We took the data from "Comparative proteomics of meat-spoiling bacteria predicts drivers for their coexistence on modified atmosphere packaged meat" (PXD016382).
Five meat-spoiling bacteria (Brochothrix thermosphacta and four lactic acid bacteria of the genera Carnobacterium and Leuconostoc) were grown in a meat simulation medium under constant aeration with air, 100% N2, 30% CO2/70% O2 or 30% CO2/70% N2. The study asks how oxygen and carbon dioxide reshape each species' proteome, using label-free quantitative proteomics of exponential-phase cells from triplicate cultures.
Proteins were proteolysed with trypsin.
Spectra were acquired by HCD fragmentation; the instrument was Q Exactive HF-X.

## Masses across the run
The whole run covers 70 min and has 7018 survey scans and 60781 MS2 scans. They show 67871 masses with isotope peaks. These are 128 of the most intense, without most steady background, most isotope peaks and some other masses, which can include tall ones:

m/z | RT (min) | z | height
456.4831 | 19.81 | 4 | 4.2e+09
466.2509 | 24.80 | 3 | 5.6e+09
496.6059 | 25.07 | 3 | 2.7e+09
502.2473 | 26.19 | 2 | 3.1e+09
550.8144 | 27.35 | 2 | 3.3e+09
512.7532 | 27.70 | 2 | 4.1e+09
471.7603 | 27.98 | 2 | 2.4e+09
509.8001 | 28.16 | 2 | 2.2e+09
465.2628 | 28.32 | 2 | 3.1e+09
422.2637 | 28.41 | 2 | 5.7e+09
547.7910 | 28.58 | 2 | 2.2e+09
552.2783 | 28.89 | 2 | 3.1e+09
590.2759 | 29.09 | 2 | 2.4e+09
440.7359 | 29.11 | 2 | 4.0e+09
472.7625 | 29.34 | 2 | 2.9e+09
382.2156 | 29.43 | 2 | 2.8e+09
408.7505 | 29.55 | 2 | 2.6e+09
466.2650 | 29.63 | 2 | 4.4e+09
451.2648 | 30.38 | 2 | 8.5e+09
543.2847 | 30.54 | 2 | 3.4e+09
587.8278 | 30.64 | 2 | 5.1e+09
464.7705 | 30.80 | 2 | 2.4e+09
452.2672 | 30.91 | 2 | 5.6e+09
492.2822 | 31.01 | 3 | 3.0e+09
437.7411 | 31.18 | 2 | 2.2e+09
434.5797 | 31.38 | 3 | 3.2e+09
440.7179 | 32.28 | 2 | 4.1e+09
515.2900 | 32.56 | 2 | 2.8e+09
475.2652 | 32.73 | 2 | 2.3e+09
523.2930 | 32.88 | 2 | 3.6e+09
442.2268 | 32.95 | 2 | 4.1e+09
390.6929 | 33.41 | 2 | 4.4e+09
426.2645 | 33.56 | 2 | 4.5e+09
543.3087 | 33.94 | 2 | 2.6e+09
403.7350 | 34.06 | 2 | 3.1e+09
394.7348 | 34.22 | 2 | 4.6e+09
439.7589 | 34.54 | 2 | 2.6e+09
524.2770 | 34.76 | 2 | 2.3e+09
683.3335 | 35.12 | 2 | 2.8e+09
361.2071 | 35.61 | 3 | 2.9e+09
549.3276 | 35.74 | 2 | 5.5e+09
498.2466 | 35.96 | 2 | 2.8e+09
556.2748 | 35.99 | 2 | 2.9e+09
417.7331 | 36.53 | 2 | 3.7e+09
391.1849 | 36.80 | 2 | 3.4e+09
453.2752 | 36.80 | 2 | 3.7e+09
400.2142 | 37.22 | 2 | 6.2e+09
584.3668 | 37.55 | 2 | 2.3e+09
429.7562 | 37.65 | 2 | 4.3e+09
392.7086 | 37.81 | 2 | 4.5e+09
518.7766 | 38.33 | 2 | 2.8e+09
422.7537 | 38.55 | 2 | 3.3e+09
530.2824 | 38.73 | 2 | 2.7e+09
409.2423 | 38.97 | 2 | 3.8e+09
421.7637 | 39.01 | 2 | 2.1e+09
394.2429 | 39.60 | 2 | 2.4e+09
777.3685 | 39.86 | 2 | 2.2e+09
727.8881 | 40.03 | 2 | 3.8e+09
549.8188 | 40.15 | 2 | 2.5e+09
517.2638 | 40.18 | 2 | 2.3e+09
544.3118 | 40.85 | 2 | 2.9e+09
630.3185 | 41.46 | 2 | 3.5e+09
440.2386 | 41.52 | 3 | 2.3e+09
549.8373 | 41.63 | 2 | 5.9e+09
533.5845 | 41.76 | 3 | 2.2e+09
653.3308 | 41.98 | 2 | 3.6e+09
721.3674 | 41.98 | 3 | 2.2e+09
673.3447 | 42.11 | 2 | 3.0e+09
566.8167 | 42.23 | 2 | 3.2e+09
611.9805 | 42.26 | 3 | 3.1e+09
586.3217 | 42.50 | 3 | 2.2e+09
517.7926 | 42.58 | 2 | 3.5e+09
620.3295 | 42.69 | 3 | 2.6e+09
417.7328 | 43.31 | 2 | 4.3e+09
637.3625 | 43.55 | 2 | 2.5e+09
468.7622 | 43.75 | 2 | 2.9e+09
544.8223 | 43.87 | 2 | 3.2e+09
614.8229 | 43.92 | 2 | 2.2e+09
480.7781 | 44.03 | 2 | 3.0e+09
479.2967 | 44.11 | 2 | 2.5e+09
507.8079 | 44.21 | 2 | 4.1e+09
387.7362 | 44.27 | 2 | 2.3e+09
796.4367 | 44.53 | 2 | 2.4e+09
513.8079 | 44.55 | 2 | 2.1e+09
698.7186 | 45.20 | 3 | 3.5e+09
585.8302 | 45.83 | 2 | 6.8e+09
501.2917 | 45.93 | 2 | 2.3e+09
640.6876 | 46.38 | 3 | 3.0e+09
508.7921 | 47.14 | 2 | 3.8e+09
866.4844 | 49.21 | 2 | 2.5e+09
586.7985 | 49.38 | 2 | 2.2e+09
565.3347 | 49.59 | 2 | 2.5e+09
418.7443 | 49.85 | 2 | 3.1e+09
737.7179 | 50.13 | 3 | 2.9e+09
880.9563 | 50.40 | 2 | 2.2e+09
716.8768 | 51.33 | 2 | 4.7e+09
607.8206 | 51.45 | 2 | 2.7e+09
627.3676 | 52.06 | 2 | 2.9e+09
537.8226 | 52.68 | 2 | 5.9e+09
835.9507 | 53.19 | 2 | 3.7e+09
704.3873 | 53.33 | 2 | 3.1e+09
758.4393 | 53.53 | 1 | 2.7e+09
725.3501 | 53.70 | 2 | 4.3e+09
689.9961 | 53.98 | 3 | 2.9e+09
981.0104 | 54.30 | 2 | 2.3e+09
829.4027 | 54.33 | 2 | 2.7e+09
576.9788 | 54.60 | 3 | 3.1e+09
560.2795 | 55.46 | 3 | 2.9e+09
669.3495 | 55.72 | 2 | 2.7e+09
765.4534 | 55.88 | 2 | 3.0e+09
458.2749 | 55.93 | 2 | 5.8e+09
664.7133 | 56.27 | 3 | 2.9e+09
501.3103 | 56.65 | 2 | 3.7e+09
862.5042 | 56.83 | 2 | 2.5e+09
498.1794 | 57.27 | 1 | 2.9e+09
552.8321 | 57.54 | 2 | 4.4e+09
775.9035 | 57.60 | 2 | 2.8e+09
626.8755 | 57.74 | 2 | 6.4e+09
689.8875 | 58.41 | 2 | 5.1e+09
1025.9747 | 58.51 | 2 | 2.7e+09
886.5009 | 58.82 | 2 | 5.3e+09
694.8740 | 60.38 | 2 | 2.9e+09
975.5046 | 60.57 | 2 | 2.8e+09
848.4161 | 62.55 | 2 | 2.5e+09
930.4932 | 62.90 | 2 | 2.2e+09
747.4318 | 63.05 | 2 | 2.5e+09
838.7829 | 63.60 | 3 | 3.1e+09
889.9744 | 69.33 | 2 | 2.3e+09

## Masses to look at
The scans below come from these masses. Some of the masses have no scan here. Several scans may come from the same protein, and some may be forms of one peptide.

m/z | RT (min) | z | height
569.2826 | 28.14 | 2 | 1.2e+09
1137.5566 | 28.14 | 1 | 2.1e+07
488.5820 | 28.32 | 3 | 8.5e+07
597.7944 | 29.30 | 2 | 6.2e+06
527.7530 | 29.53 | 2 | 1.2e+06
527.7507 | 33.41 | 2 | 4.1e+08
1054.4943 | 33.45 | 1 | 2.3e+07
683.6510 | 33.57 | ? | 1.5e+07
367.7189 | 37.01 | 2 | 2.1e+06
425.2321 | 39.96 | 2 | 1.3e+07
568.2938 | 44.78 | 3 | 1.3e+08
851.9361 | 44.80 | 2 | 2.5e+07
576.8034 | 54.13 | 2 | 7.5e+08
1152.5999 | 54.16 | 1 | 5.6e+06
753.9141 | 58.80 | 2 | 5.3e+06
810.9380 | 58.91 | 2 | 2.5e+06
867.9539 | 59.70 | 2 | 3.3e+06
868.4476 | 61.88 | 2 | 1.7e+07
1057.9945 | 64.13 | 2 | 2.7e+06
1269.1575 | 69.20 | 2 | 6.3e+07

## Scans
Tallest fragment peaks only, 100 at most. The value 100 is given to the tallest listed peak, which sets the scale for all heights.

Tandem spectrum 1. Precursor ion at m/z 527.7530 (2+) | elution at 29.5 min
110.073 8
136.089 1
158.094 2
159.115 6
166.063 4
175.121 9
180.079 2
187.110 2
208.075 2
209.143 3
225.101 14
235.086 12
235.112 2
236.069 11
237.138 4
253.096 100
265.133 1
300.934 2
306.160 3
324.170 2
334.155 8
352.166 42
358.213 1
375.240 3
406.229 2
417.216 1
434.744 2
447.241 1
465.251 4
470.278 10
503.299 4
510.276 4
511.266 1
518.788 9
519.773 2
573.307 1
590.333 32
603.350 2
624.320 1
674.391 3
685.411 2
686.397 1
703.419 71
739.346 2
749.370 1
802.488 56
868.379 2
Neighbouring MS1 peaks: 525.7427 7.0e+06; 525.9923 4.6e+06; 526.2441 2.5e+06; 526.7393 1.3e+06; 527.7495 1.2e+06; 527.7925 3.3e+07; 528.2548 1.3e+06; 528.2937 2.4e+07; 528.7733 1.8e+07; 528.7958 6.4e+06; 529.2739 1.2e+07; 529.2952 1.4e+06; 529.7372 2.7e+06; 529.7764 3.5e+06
Annotated peaks: 175.121 is y1 +R; 624.320 is y5; 739.346 is y6 +D; 187.110 is b2 +SV; 158.094 is y1-NH3; 159.115 is a2
Likeliest peptide: SVEDSFNTR, strong
Likely interfering peptide: DHVISQSIR [z=2] - 253.096 is b2; 352.166 is b3; 375.240 is y3; 465.251 is b4; 503.299 is y4; 590.333 is y5; 703.419 is y6; 802.488 is y7

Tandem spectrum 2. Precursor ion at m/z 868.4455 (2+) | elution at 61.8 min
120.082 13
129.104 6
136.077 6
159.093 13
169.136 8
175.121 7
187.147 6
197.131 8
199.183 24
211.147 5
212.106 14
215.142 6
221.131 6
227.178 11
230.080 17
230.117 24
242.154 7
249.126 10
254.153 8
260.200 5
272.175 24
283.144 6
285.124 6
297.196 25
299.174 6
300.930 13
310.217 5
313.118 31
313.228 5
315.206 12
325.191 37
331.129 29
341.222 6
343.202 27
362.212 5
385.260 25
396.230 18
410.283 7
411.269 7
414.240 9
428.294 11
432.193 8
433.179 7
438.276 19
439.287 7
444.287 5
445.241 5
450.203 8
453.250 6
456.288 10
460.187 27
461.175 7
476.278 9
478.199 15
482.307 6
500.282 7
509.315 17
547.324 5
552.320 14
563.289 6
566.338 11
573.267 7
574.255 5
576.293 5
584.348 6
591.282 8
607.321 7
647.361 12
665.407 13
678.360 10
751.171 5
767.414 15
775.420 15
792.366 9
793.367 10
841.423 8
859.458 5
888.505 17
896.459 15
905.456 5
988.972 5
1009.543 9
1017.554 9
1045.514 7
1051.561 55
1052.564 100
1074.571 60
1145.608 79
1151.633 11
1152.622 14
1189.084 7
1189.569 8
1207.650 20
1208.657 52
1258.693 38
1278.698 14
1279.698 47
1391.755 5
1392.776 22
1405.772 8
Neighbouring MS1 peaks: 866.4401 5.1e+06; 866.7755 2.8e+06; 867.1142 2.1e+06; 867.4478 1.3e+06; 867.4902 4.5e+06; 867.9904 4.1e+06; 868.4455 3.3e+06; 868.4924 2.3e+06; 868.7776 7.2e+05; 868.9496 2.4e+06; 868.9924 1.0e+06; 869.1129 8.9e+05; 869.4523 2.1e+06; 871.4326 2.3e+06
Annotated peaks: 175.121 is y1 +R; 272.175 is y2 +P; 385.260 is y3 +L; 647.361 is y5 +FD; 775.420 is y6 +Q; 888.505 is y7 +L; 1017.554 is y8 +E; 1074.571 is y9 +G; 1145.608 is y10 +A; 1258.693 is y11 +I; 1405.772 is y12 +F; 230.080 is b2 +NN[+0.9840]; 331.129 is b3 +T; 478.199 is b4 +F; 591.282 is b5 +I; 313.118 is b3-H2O; 460.187 is b4-H2O; 461.175 is b4-NH3; 574.255 is b5-NH3; 450.203 is a4; 563.289 is a5; 242.154 is internal-IAG; 362.212 is internal-TFI; 120.082 is imm(F)
Likeliest peptide: NN[+0.9840]TFIAGELQFDLPR, strong; or N[+0.9840]NTFIAGELQFDLPR, very weak
The doubt is over which residue is modified.

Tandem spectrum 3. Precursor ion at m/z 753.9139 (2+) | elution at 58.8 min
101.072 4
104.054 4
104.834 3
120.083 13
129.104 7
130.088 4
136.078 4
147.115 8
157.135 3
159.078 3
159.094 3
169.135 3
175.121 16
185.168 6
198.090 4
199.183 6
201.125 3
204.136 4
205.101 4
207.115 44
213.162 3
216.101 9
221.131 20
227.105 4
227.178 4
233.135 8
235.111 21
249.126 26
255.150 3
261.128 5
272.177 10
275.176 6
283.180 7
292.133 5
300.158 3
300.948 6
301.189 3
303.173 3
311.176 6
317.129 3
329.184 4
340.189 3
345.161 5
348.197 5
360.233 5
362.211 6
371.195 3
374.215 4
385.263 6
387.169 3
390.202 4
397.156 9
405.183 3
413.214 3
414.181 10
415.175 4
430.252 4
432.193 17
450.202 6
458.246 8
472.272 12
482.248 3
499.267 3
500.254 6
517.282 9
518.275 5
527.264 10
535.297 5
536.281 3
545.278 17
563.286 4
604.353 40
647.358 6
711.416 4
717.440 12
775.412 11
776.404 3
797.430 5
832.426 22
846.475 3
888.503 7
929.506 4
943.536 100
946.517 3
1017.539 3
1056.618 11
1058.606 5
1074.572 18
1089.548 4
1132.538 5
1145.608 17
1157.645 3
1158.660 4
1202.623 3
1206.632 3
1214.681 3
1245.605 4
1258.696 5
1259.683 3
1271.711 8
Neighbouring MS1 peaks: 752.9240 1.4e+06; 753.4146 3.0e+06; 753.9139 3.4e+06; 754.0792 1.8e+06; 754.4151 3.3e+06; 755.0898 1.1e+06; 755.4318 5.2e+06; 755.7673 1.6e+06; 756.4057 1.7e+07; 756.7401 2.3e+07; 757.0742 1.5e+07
Relative to scan 2, this peptide measures about 229.06 Da lighter. Recurring here: that scan's y3, y5, y6, y7, y8, y9, y10 and y11. Shifted by that mass: scan 2's b5 to 362.211 (b3 here).
Annotated peaks: 175.121 is y1 +R; 272.177 is y2 +P; 385.263 is y3 +L; 647.358 is y5 +FD; 775.412 is y6 +Q; 888.503 is y7 +L; 1017.539 is y8 +E; 1074.572 is y9 +G; 1145.608 is y10 +A; 1258.696 is y11 +I; 249.126 is b2 +TF; 362.211 is b3 +I; 255.150 is y2-NH3; 221.131 is a2; 300.158 is internal-GEL; 371.195 is internal-ELQ; 101.072 is imm(Q); 120.083 is imm(F)
Likeliest peptide: TFIAGELQFDLPR, very strong

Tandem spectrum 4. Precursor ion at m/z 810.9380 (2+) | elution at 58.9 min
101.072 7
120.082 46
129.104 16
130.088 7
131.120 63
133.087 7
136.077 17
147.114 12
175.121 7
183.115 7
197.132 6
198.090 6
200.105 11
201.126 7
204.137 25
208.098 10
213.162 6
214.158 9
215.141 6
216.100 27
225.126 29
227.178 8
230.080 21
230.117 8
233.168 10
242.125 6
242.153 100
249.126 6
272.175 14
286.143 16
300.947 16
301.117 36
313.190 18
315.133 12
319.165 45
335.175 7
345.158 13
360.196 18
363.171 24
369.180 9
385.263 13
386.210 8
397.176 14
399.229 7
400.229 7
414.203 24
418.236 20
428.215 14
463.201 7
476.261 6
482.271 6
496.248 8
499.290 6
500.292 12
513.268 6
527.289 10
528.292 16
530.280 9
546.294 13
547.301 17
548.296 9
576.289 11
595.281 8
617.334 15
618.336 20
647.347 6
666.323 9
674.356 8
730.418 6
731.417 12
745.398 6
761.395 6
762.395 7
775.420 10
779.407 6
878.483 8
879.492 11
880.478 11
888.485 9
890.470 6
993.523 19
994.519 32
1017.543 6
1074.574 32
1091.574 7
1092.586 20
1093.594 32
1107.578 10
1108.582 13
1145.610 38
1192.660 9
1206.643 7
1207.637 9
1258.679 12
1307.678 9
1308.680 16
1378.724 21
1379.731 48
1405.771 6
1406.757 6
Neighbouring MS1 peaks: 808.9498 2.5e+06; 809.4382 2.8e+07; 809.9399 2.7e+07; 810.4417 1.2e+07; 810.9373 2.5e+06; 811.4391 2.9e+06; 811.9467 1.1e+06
Against scan 3, this peptide measures about 114.05 Da heavier. Shared peaks include that scan's y3, y5, y6, y7, y8, y9, y10 and y11. Moved by the same mass: scan 3's b2 to 363.171 (b3 here), b3 to 476.261 (b4 here).
Annotated peaks: 175.121 is y1 +R; 272.175 is y2 +P; 385.263 is y3 +L; 500.292 is y4 +D; 647.347 is y5 +F; 775.420 is y6 +Q; 888.485 is y7 +L; 1017.543 is y8 +E; 1074.574 is y9 +G; 1145.610 is y10 +A; 1258.679 is y11 +I; 1405.771 is y12 +F; 216.100 is b2 +NT; 363.171 is b3 +F; 476.261 is b4 +I; 547.301 is b5 +A; 482.271 is y4-H2O; 745.398 is y13-NH3++; 198.090 is b2-H2O; 345.158 is b3-H2O; 335.175 is a3; 242.153 is internal-IAG; 101.072 is imm(Q); 120.082 is imm(F)
Likeliest peptide: NTFIAGELQFDLPR, very strong

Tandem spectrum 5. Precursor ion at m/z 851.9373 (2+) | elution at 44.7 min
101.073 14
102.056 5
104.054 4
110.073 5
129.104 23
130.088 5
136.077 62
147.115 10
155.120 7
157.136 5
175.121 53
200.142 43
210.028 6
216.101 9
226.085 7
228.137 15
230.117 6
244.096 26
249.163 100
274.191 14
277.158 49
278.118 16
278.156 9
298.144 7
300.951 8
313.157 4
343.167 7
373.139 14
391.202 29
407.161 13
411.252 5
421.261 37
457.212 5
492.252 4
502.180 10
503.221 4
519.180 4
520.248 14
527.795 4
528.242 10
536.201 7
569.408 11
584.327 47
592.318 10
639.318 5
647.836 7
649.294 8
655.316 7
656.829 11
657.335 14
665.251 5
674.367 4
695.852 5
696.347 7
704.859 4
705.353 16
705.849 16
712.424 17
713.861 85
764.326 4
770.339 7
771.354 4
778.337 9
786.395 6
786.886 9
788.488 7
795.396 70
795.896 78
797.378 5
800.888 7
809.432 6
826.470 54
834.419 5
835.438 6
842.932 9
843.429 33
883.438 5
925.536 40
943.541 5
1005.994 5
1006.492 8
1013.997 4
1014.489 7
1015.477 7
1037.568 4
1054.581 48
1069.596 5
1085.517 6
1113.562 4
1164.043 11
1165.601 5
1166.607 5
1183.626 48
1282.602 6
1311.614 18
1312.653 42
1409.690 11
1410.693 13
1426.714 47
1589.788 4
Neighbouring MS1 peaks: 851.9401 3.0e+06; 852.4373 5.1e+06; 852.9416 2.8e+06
Annotated peaks: 175.121 is y1 +R; 274.191 is y2 +V; 421.261 is y3 +F; 584.327 is y4 +Y; 712.424 is y5 +K; 826.470 is y6 +N; 925.536 is y7 +V; 1054.581 is y8 +E; 527.795 is y8++; 1183.626 is y9 +E; 592.318 is y9++; 1426.714 is y11 +NE; 713.861 is y11++; 1589.788 is y12 +Y; 795.396 is y12++; 277.158 is b2 +IY; 391.202 is b3 +N; 520.248 is b4 +E; 649.294 is b5 +E; 778.337 is b6 +E; 1282.602 is b10; 1166.607 is y9-NH3; 647.836 is y10-H2O++; 1409.690 is y11-NH3; 704.859 is y11-H2O++; 705.353 is y11-NH3++; 786.395 is y12-H2O++; 786.886 is y12-NH3++; 503.221 is b4-NH3; 249.163 is a2; 492.252 is a4; 842.932 is parent-H2O++; 843.429 is parent-NH3++; 216.101 is internal-NE-CO; 226.085 is internal-NE-H2O; 244.096 is internal-NE; 278.118 is internal-YN; 343.167 is internal-EVN; 373.139 is internal-NEE; 407.161 is internal-YNE; 102.056 is imm(E); 136.077 is imm(Y); 705.849 is y11-NH3++ 13C; 795.896 is y12++ 13C; 1410.693 is y11-NH3 13C
Likeliest peptide: IYNEEEVNKYFVR, very strong

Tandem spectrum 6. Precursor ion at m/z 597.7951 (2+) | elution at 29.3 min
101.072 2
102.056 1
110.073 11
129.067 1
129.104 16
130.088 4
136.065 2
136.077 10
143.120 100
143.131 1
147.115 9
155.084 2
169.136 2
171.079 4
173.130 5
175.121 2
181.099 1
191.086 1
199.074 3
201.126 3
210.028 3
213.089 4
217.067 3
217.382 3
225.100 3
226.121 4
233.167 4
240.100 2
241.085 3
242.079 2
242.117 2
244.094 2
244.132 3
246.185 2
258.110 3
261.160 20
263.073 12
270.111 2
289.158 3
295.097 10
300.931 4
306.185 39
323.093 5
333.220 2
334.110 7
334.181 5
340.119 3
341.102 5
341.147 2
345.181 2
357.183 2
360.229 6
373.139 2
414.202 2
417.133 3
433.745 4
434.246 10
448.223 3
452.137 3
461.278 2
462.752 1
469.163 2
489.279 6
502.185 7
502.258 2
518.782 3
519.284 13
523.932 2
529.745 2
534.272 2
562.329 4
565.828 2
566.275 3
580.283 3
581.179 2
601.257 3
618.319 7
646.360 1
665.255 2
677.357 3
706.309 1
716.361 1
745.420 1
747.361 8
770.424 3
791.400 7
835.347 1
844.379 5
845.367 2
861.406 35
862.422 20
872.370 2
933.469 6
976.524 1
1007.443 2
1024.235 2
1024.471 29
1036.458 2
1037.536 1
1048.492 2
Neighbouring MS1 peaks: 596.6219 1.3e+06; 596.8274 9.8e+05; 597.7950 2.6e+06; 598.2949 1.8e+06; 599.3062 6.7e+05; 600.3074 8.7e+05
Annotated peaks: 147.115 is y1 +K; 261.160 is y2 +N; 360.229 is y3 +V; 489.279 is y4 +E; 618.319 is y5 +E; 747.361 is y6 +E; 861.406 is y7 +N; 1024.471 is y8 +Y; 334.181 is b2 +[+57.0215]-IY; 448.223 is b3 +N; 706.309 is b5 +EE; 129.104 is y1-H2O; 130.088 is y1-NH3; 244.132 is y2-NH3; 844.379 is y7-NH3; 1007.443 is y8-NH3; 143.120 is a1; 306.185 is a2; 244.094 is internal-NE; 373.139 is internal-NEE; 502.185 is internal-NEEE; 102.056 is imm(E); 136.077 is imm(Y)
Likeliest peptide: [+57.0215]-IYNEEEVNK, strong

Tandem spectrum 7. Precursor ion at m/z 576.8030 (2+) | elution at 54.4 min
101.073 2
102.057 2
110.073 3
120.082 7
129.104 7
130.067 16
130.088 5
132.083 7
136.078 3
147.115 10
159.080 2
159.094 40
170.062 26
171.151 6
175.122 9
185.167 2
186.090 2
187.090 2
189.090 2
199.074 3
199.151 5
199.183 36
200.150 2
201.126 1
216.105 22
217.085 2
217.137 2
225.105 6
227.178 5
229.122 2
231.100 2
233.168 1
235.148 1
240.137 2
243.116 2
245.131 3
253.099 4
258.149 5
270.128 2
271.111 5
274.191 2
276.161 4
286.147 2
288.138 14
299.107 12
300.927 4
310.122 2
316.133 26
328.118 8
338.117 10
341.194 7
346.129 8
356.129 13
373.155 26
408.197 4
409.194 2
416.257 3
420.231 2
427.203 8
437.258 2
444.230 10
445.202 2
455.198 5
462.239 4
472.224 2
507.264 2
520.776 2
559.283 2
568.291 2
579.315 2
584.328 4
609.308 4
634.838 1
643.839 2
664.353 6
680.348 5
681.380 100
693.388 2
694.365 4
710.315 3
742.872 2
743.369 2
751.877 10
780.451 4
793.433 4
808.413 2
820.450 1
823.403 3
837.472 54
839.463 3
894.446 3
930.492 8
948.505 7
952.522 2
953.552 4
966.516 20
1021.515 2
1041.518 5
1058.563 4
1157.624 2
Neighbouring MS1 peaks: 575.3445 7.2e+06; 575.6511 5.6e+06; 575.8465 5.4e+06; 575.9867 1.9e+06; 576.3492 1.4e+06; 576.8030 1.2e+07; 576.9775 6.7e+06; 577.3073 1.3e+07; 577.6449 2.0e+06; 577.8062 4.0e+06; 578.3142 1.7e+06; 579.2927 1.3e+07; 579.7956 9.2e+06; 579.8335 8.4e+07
Annotated peaks: 175.122 is y1 +R; 274.191 is y2 +V; 437.258 is y3 +Y; 584.328 is y4 +F; 681.380 is y5 +P; 341.194 is y5++; 780.451 is y6 +V; 837.472 is y7 +G; 966.516 is y8 +E; 316.133 is b2 +WE; 373.155 is b3 +G; 472.224 is b4 +V; 420.231 is y3-NH3; 664.353 is y5-NH3; 820.450 is y7-NH3; 948.505 is y8-H2O; 288.138 is a2; 444.230 is a4; 568.291 is parent-NH3++; 217.137 is internal-PF-CO; 245.131 is internal-PF; 408.197 is internal-PFY; 507.264 is internal-VPFY; 102.057 is imm(E); 120.082 is imm(F); 136.078 is imm(Y); 159.094 is imm(W)
Likeliest peptide: WEGVPFYVR, very strong
Likely interfering peptide: LIDTEVQHLAFWEK [z=3] - 147.115 is y1; 227.178 is b2; 276.161 is y2; 462.239 is y3; 609.308 is y4; 680.348 is y5; 793.433 is y6; 930.492 is y7; 1157.624 is y9

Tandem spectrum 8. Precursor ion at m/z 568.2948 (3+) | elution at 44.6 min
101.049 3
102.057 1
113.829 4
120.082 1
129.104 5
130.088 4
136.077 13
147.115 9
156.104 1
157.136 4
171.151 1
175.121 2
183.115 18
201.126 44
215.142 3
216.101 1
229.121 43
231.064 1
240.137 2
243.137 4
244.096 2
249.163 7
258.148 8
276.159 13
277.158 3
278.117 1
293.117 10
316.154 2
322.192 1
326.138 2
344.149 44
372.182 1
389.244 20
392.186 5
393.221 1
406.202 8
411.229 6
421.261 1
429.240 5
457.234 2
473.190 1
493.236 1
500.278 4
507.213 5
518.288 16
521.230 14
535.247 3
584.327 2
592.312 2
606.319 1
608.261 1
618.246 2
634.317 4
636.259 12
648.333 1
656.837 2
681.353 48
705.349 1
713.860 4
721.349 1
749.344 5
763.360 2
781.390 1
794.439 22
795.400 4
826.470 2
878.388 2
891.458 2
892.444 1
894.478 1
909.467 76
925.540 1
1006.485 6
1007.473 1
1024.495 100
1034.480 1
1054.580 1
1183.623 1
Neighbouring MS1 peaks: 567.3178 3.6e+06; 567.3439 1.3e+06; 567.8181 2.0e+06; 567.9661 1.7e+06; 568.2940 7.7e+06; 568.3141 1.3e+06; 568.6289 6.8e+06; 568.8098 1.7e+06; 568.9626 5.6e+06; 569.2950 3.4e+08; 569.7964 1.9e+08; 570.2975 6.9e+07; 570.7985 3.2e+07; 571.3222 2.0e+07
Same neutral mass as scan 5, at another charge and at about the same time. The peaks in common include scan 5's y4, y6, y7, y8, y9, y9++, y11++ and y12++.
Annotated peaks: 175.121 is y1 +R; 421.261 is y3 +FV; 584.327 is y4 +Y; 826.470 is y6 +NK; 925.540 is y7 +V; 1054.580 is y8 +E; 1183.623 is y9 +E; 592.312 is y9++; 656.837 is y10++ +E; 713.860 is y11++ +N; 795.400 is y12++ +Y; 277.158 is b2 +IY; 705.349 is y11-NH3++; 249.163 is a2; 102.057 is imm(E); 120.082 is imm(F); 136.077 is imm(Y)
Likeliest peptide: IYNEEEVNKYFVR, strong
Likely interfering peptide: IDDLYEIEK [z=2] - 147.115 is y1; 229.121 is b2; 276.159 is y2; 344.149 is b3; 389.244 is y3; 457.234 is b4; 518.288 is y4; 681.353 is y5; 749.344 is b6; 794.439 is y6; 909.467 is y7; 1024.495 is y8

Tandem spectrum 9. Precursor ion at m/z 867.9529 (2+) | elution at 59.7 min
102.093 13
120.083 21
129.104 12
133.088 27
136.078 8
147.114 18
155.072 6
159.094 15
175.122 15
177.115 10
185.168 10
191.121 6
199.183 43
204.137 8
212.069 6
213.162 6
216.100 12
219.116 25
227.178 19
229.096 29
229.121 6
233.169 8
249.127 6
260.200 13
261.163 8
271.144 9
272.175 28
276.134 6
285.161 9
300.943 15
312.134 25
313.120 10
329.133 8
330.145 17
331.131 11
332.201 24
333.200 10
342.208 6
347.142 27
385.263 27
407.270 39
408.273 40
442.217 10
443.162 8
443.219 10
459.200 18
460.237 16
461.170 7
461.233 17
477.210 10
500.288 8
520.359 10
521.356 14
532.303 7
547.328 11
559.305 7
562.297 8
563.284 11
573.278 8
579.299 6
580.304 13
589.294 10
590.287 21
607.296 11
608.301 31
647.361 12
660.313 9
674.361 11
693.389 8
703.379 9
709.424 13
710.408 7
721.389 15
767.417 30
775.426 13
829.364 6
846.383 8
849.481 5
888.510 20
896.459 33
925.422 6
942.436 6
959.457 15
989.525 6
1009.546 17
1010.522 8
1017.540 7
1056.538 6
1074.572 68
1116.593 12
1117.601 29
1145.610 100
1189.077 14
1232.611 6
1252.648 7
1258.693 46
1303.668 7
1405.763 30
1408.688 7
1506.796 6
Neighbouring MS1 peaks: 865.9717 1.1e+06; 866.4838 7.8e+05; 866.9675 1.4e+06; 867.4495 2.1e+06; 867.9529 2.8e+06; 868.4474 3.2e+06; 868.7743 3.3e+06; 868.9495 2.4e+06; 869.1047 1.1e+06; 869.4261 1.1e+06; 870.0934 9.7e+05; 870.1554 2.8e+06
Compared with scan 2, the neutral mass is about 0.99 Da lighter. Shared peaks include that scan's y5, y6, y7, y8, y9, y10, y11 and y12. Moved by the same mass: that scan's b2 to 229.096, b3 to 330.145, b4 to 477.210.
Annotated peaks: 175.122 is y1 +R; 272.175 is y2 +P; 385.263 is y3 +L; 500.288 is y4 +D; 647.361 is y5 +F; 775.426 is y6 +Q; 888.510 is y7 +L; 1017.540 is y8 +E; 1074.572 is y9 +G; 1145.610 is y10 +A; 1258.693 is y11 +I; 1405.763 is y12 +F; 703.379 is y12++; 1506.796 is y13 +T; 229.096 is b2 +NN; 330.145 is b3 +T; 477.210 is b4 +F; 212.069 is b2-NH3; 312.134 is b3-H2O; 313.120 is b3-NH3; 459.200 is b4-H2O; 573.278 is b5-NH3; 332.201 is internal-FIA; 120.083 is imm(F)
Likeliest peptide: NNTFIAGELQFDLPR, very strong

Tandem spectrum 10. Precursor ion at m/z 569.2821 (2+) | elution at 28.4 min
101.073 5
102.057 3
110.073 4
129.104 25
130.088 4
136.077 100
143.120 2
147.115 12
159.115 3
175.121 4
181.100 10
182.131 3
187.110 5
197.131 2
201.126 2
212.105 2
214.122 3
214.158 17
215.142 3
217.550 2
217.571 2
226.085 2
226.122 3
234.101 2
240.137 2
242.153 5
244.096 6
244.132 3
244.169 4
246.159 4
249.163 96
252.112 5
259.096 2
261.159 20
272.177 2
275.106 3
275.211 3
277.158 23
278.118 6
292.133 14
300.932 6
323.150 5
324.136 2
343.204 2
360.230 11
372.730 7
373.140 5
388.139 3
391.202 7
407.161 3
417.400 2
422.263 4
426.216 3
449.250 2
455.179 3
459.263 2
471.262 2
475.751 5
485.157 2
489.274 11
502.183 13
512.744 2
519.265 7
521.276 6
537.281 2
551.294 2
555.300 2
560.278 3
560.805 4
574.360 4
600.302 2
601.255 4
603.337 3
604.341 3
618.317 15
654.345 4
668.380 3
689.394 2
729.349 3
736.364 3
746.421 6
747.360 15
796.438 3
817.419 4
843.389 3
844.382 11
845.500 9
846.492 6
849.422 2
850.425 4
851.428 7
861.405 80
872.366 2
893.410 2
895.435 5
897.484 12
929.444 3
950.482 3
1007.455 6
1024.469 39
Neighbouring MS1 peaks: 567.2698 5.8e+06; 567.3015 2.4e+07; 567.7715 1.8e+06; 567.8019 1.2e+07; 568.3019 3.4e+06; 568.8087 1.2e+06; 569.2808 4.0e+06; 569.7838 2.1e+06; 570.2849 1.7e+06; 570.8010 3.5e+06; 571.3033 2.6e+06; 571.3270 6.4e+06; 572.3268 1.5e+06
Against scan 6, this peptide measures about 57.03 Da lighter. Recurring here: scan 6's y1, y2, y3, y4, y5, y6, y7 and y8. Shifted by that mass: scan 6's b2 to 277.158, b3 to 391.202.
Annotated peaks: 147.115 is y1 +K; 261.159 is y2 +N; 360.230 is y3 +V; 489.274 is y4 +E; 618.317 is y5 +E; 747.360 is y6 +E; 861.405 is y7 +N; 1024.469 is y8 +Y; 512.744 is y8++; 277.158 is b2 +IY; 391.202 is b3 +N; 129.104 is y1-H2O; 130.088 is y1-NH3; 244.132 is y2-NH3; 343.204 is y3-NH3; 471.262 is y4-H2O; 600.302 is y5-H2O; 729.349 is y6-H2O; 843.389 is y7-H2O; 844.382 is y7-NH3; 249.163 is a2; 560.278 is parent-H2O++; 214.122 is internal-VN; 226.085 is internal-NE-H2O; 244.096 is internal-NE; 259.096 is internal-EE; 278.118 is internal-YN; 373.140 is internal-NEE; 388.139 is internal-EEE; 407.161 is internal-YNE; 502.183 is internal-NEEE; 102.057 is imm(E); 136.077 is imm(Y)
Likeliest peptide: IYNEEEVNK, very strong

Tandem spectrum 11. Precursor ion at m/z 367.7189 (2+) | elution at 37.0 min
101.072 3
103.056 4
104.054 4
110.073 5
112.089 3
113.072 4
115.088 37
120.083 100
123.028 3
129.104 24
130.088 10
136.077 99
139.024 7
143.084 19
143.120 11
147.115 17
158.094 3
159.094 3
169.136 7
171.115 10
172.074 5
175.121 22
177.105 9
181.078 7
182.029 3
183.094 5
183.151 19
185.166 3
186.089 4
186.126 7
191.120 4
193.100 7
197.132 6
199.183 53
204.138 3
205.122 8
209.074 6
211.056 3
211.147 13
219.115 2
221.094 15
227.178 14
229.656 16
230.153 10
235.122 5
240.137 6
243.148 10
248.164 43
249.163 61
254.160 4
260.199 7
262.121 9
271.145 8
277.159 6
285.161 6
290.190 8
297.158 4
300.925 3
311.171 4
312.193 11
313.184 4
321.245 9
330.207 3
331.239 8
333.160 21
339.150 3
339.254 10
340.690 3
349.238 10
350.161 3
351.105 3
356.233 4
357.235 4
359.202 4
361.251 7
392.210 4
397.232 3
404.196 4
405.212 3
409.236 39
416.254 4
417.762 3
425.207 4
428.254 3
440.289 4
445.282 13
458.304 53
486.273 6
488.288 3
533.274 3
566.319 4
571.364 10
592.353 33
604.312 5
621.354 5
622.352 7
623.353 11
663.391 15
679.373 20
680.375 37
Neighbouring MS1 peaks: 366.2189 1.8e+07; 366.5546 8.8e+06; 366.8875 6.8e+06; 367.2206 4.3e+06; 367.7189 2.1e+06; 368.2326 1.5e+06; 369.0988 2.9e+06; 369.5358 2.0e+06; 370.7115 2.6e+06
Annotated peaks: 147.115 is y1 +K; 260.199 is y2 +L; 331.239 is y3 +A; 445.282 is y4 +N; 592.353 is y5 +F; 663.391 is y6 +A; 143.084 is b2 +AA; 404.196 is b4 +FN; 129.104 is y1-H2O; 130.088 is y1-NH3; 428.254 is y4-NH3; 115.088 is a2; 359.202 is parent-NH3++; 333.160 is internal-AFN; 120.083 is imm(F)
Likeliest peptide: AAFNALK, strong

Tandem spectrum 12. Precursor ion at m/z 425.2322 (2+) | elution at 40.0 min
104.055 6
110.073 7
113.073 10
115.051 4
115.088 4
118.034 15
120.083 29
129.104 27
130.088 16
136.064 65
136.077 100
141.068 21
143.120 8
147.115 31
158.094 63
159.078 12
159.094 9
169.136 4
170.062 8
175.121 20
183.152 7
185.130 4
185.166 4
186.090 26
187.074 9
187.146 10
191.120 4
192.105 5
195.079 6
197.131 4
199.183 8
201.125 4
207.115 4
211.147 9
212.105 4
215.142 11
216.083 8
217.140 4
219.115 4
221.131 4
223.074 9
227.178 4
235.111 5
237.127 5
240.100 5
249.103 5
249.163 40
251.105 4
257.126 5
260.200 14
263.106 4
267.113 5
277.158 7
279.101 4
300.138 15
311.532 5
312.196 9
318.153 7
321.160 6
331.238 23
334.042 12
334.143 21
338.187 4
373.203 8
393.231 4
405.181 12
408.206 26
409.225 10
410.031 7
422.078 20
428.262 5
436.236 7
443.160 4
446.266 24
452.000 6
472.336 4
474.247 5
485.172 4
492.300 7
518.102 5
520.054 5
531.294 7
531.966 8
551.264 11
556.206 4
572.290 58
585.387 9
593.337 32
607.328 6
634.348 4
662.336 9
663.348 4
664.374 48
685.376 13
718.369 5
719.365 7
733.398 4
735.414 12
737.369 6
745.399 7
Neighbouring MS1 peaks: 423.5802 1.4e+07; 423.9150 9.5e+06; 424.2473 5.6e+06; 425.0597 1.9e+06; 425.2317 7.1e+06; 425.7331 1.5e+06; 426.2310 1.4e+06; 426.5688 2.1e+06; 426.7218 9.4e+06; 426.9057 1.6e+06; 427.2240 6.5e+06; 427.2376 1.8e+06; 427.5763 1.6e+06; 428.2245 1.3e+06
Against scan 11, this peptide measures about 115.03 Da heavier. Shared peaks include scan 11's y1, y2 and y3.
Annotated peaks: 147.115 is y1 +K; 260.200 is y2 +L; 331.238 is y3 +A; 446.266 is y4 +N[+0.9840]; 593.337 is y5 +F; 664.374 is y6 +A; 735.414 is y7 +A; 186.090 is b2 +NA; 257.126 is b3 +A; 129.104 is y1-H2O; 130.088 is y1-NH3; 240.100 is b3-NH3; 158.094 is a2; 334.143 is internal-AFN[+0.9840]; 405.181 is internal-AAFN[+0.9840]; 120.083 is imm(F)
Likeliest peptide: NAAFN[+0.9840]ALK, very strong

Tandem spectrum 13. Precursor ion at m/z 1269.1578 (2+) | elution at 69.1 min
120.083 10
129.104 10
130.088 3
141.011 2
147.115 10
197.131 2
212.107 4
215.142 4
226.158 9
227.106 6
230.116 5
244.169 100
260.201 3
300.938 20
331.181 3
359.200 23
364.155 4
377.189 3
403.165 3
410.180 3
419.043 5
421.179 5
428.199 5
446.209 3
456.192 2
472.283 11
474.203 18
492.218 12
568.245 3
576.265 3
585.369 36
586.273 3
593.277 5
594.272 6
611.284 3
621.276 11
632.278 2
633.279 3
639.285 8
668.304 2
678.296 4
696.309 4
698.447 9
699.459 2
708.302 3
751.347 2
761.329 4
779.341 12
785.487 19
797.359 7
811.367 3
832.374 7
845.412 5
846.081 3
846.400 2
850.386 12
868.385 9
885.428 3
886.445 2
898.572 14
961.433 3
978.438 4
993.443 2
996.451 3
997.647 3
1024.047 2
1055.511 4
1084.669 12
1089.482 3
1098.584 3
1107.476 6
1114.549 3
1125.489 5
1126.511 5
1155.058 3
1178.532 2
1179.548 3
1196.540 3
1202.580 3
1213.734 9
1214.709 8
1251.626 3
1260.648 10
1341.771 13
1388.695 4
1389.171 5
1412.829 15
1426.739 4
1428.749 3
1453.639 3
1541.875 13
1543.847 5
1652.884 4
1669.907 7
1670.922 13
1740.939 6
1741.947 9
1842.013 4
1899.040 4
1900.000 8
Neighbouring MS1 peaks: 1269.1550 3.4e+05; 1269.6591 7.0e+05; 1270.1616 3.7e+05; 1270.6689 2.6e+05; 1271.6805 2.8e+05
Annotated peaks: 147.115 is y1 +K; 244.169 is y2 +P; 359.200 is y3 +D; 472.283 is y4 +I; 585.369 is y5 +L; 698.447 is y6 +I; 785.487 is y7 +S; 898.572 is y8 +L; 997.647 is y9 +V; 1084.669 is y10 +S; 1213.734 is y11 +E; 1341.771 is y12 +Q; 1412.829 is y13 +A; 1541.875 is y14 +E; 1669.907 is y15 +Q; 1740.939 is y16 +A; 1842.013 is y17 +T; 1899.040 is y18 +G; 230.116 is b3 +AGT; 377.189 is b4 +F; 492.218 is b5 +D; 639.285 is b6 +F; 696.309 is b7 +G; 797.359 is b8 +T; 868.385 is b9 +A; 996.451 is b10 +Q; 1125.489 is b11 +E; 1196.540 is b12 +A; 1453.639 is b14 +QE; 129.104 is y1-H2O; 130.088 is y1-NH3; 226.158 is y2-H2O; 1652.884 is y15-NH3; 212.107 is b3-H2O; 474.203 is b5-H2O; 621.276 is b6-H2O; 678.296 is b7-H2O; 779.341 is b8-H2O; 850.386 is b9-H2O; 978.438 is b10-H2O; 1107.476 is b11-H2O; 1178.532 is b12-H2O; 1260.648 is parent-NH3++; 364.155 is internal-TFD; 410.180 is internal-FDF; 421.179 is internal-GTFD; 120.083 is imm(F); 1670.922 is y15 13C; 1741.947 is y16 13C
Likeliest peptide: AGTFDFGTAQEAQESVLSILIDPK, very strong

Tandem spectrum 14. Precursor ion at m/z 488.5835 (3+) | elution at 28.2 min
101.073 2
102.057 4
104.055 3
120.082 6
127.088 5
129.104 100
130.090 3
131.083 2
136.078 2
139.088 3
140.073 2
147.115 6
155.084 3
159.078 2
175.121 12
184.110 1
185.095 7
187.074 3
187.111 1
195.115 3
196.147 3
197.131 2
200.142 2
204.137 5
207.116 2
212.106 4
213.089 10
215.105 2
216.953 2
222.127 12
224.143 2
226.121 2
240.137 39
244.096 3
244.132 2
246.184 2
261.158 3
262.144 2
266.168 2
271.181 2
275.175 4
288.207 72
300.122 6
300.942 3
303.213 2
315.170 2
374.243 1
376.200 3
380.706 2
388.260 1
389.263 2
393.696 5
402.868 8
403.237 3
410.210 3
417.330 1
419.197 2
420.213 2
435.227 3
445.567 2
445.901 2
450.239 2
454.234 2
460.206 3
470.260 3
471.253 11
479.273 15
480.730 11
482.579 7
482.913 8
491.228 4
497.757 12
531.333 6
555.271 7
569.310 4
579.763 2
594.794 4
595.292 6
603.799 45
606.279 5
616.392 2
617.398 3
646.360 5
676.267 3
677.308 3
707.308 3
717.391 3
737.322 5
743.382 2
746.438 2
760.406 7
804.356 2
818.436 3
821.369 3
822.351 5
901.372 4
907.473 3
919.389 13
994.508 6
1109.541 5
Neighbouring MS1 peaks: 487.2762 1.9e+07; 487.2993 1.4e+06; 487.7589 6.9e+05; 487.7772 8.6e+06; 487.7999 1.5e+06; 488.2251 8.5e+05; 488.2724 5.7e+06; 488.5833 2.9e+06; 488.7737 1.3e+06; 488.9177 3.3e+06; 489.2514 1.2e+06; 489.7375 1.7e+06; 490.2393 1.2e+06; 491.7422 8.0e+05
Annotated peaks: 175.121 is y1 +R; 288.207 is y2 +I; 403.237 is y3 +D; 531.333 is y4 +K; 266.168 is y4++; 646.360 is y5 +D; 760.406 is y6 +N; 380.706 is y6++; 907.473 is y7 +F; 994.508 is y8 +S; 497.757 is y8++; 1109.541 is y9 +D; 555.271 is y9++; 603.799 is y10++ +P; 402.868 is y10+++; 445.567 is y11+++ +K; 271.181 is y2-NH3; 315.170 is y5-NH3++; 743.382 is y6-NH3; 594.794 is y10-H2O++; 240.137 is b2-H2O; 579.763 is b10-H2O++; 102.057 is a1; 482.579 is parent-H2O+++; 185.095 is internal-PD-CO; 213.089 is internal-PD; 244.132 is internal-DK; 300.122 is internal-PDS; 676.267 is internal-PDSFND; 120.082 is imm(F); 445.901 is y11+++ 13C; 482.913 is parent-H2O+++ 13C
Likeliest peptide: EKPDSFNDKDIR, very strong

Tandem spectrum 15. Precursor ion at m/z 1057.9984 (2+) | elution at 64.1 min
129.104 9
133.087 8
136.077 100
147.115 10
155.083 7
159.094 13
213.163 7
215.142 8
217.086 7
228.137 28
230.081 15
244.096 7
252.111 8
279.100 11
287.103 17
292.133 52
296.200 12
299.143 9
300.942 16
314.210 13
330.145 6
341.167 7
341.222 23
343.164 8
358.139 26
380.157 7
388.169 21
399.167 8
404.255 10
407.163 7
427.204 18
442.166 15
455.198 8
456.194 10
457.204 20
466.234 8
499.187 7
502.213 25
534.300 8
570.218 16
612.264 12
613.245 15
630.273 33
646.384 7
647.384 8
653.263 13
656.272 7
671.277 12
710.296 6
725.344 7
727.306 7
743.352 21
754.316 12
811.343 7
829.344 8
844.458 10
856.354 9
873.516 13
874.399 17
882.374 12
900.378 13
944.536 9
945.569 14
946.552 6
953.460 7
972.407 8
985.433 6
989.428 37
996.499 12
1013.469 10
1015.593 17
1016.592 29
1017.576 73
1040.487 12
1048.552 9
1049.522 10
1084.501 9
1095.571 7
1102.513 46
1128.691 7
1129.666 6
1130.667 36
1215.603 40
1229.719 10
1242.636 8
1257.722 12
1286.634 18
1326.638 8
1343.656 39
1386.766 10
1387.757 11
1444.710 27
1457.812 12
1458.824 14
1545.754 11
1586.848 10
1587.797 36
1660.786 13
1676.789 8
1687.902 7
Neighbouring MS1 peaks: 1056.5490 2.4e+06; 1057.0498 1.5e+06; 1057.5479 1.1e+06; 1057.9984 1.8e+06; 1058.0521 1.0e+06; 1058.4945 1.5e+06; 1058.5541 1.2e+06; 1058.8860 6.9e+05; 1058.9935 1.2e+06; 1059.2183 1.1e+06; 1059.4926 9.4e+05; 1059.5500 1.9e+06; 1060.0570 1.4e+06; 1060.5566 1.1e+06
Annotated peaks: 388.169 is y3 +HTM; 502.213 is y4 +N; 630.273 is y5 +Q; 743.352 is y6 +I; 874.399 is y7 +M; 989.428 is y8 +D; 1102.513 is y9 +L; 1215.603 is y10 +L; 1286.634 is y11 +A; 1343.656 is y12 +G; 1444.710 is y13 +T; 1545.754 is y14 +T; 1660.786 is y15 +D; 292.133 is b3 +AGY; 455.198 is b4 +Y; 671.277 is b6 +DT; 829.344 is b8 +TG; 900.378 is b9 +A; 1013.469 is b10 +L; 612.264 is y5-H2O; 613.245 is y5-NH3; 725.344 is y6-H2O; 972.407 is y8-NH3; 1084.501 is y9-H2O; 1326.638 is y12-NH3; 653.263 is b6-H2O; 754.316 is b7-H2O; 882.374 is b9-H2O; 427.204 is a4; 217.086 is internal-DT; 252.111 is internal-NH; 279.100 is internal-YD; 442.166 is internal-YYD; 499.187 is internal-GYYD; 136.077 is imm(Y)
Likeliest peptide: AGYYDTTGALLDMIQNHTM, very strong

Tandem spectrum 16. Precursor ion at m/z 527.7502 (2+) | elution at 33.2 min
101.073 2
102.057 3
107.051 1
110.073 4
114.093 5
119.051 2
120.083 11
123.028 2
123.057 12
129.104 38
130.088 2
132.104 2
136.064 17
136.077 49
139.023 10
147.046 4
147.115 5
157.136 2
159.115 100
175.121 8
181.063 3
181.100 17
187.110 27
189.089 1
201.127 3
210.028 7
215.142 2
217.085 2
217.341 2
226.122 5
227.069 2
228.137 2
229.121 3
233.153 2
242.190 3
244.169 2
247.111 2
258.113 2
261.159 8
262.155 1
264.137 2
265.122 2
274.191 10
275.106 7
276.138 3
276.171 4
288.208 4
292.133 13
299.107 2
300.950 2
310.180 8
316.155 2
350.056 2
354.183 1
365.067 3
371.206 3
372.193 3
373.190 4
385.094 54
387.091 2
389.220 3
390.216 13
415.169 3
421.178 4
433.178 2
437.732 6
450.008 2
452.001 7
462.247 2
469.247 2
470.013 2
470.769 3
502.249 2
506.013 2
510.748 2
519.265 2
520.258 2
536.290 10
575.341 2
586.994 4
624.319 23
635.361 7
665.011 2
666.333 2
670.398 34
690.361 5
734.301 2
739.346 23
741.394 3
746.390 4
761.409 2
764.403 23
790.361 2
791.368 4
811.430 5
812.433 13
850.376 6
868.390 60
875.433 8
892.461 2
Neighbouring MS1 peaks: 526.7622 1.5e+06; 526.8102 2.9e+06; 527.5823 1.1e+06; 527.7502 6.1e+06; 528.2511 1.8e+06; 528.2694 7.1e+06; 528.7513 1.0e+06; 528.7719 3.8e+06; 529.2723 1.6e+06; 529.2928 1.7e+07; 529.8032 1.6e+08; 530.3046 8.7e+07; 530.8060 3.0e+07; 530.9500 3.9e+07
Same precursor as scan 1, but 4 min later. Shared peaks include that scan's b2, y1, y5 and y6.
Annotated peaks: 175.121 is y1 +R; 276.171 is y2 +T; 390.216 is y3 +N; 624.319 is y5 +SF; 739.346 is y6 +D; 868.390 is y7 +E; 187.110 is b2 +SV; 316.155 is b3 +E; 373.190 is y3-NH3; 520.258 is y4-NH3; 850.376 is y7-H2O; 159.115 is a2; 102.057 is imm(E); 120.083 is imm(F)
Likeliest peptide: SVEDSFNTR, very strong
Likely interfering peptide: YQEVFQNK [z=2] - 147.115 is y1; 261.159 is y2; 292.133 is b2; 389.220 is y3; 421.178 is b3; 536.290 is y4; 635.361 is y5; 764.403 is y6; 892.461 is y7

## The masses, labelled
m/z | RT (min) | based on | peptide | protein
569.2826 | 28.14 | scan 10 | IYNEEEVNK | zwf
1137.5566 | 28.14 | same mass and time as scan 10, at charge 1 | IYNEEEVNK | zwf
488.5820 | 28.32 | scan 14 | EKPDSFNDKDIR | zwf
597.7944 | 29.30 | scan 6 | [+57.0215]-IYNEEEVNK | zwf
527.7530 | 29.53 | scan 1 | SVEDSFNTR | zwf
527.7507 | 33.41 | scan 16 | SVEDSFNTR | zwf
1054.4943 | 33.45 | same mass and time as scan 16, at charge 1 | SVEDSFNTR | zwf
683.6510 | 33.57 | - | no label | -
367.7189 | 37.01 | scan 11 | AAFNALK | zwf
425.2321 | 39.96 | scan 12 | NAAFN[+0.9840]ALK | zwf
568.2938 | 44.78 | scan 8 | IYNEEEVNKYFVR | zwf
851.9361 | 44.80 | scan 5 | IYNEEEVNKYFVR | zwf
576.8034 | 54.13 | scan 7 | WEGVPFYVR | zwf
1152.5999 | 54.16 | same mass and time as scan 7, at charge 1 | WEGVPFYVR | zwf
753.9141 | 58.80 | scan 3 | TFIAGELQFDLPR | zwf
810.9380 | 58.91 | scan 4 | NTFIAGELQFDLPR | zwf
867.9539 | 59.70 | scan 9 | NNTFIAGELQFDLPR | zwf
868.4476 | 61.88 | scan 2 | NN[+0.9840]TFIAGELQFDLPR (site uncertain) | zwf
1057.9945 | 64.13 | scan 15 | AGYYDTTGALLDMIQNHTM | zwf
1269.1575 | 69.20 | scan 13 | AGTFDFGTAQEAQESVLSILIDPK | zwf

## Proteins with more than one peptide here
- Scans 1, 2, 3, 4, 5, 6, 7, 8, 9, 10, 11, 12, 13, 14, 15 and 16: 12 peptides of Glucose-6-phosphate 1-dehydrogenase (zwf, A0AB35FZT4). These scans cover residues 225-243, 252-263, 267-287, 313-336, 354-377 and 388-396 of its 486 residues.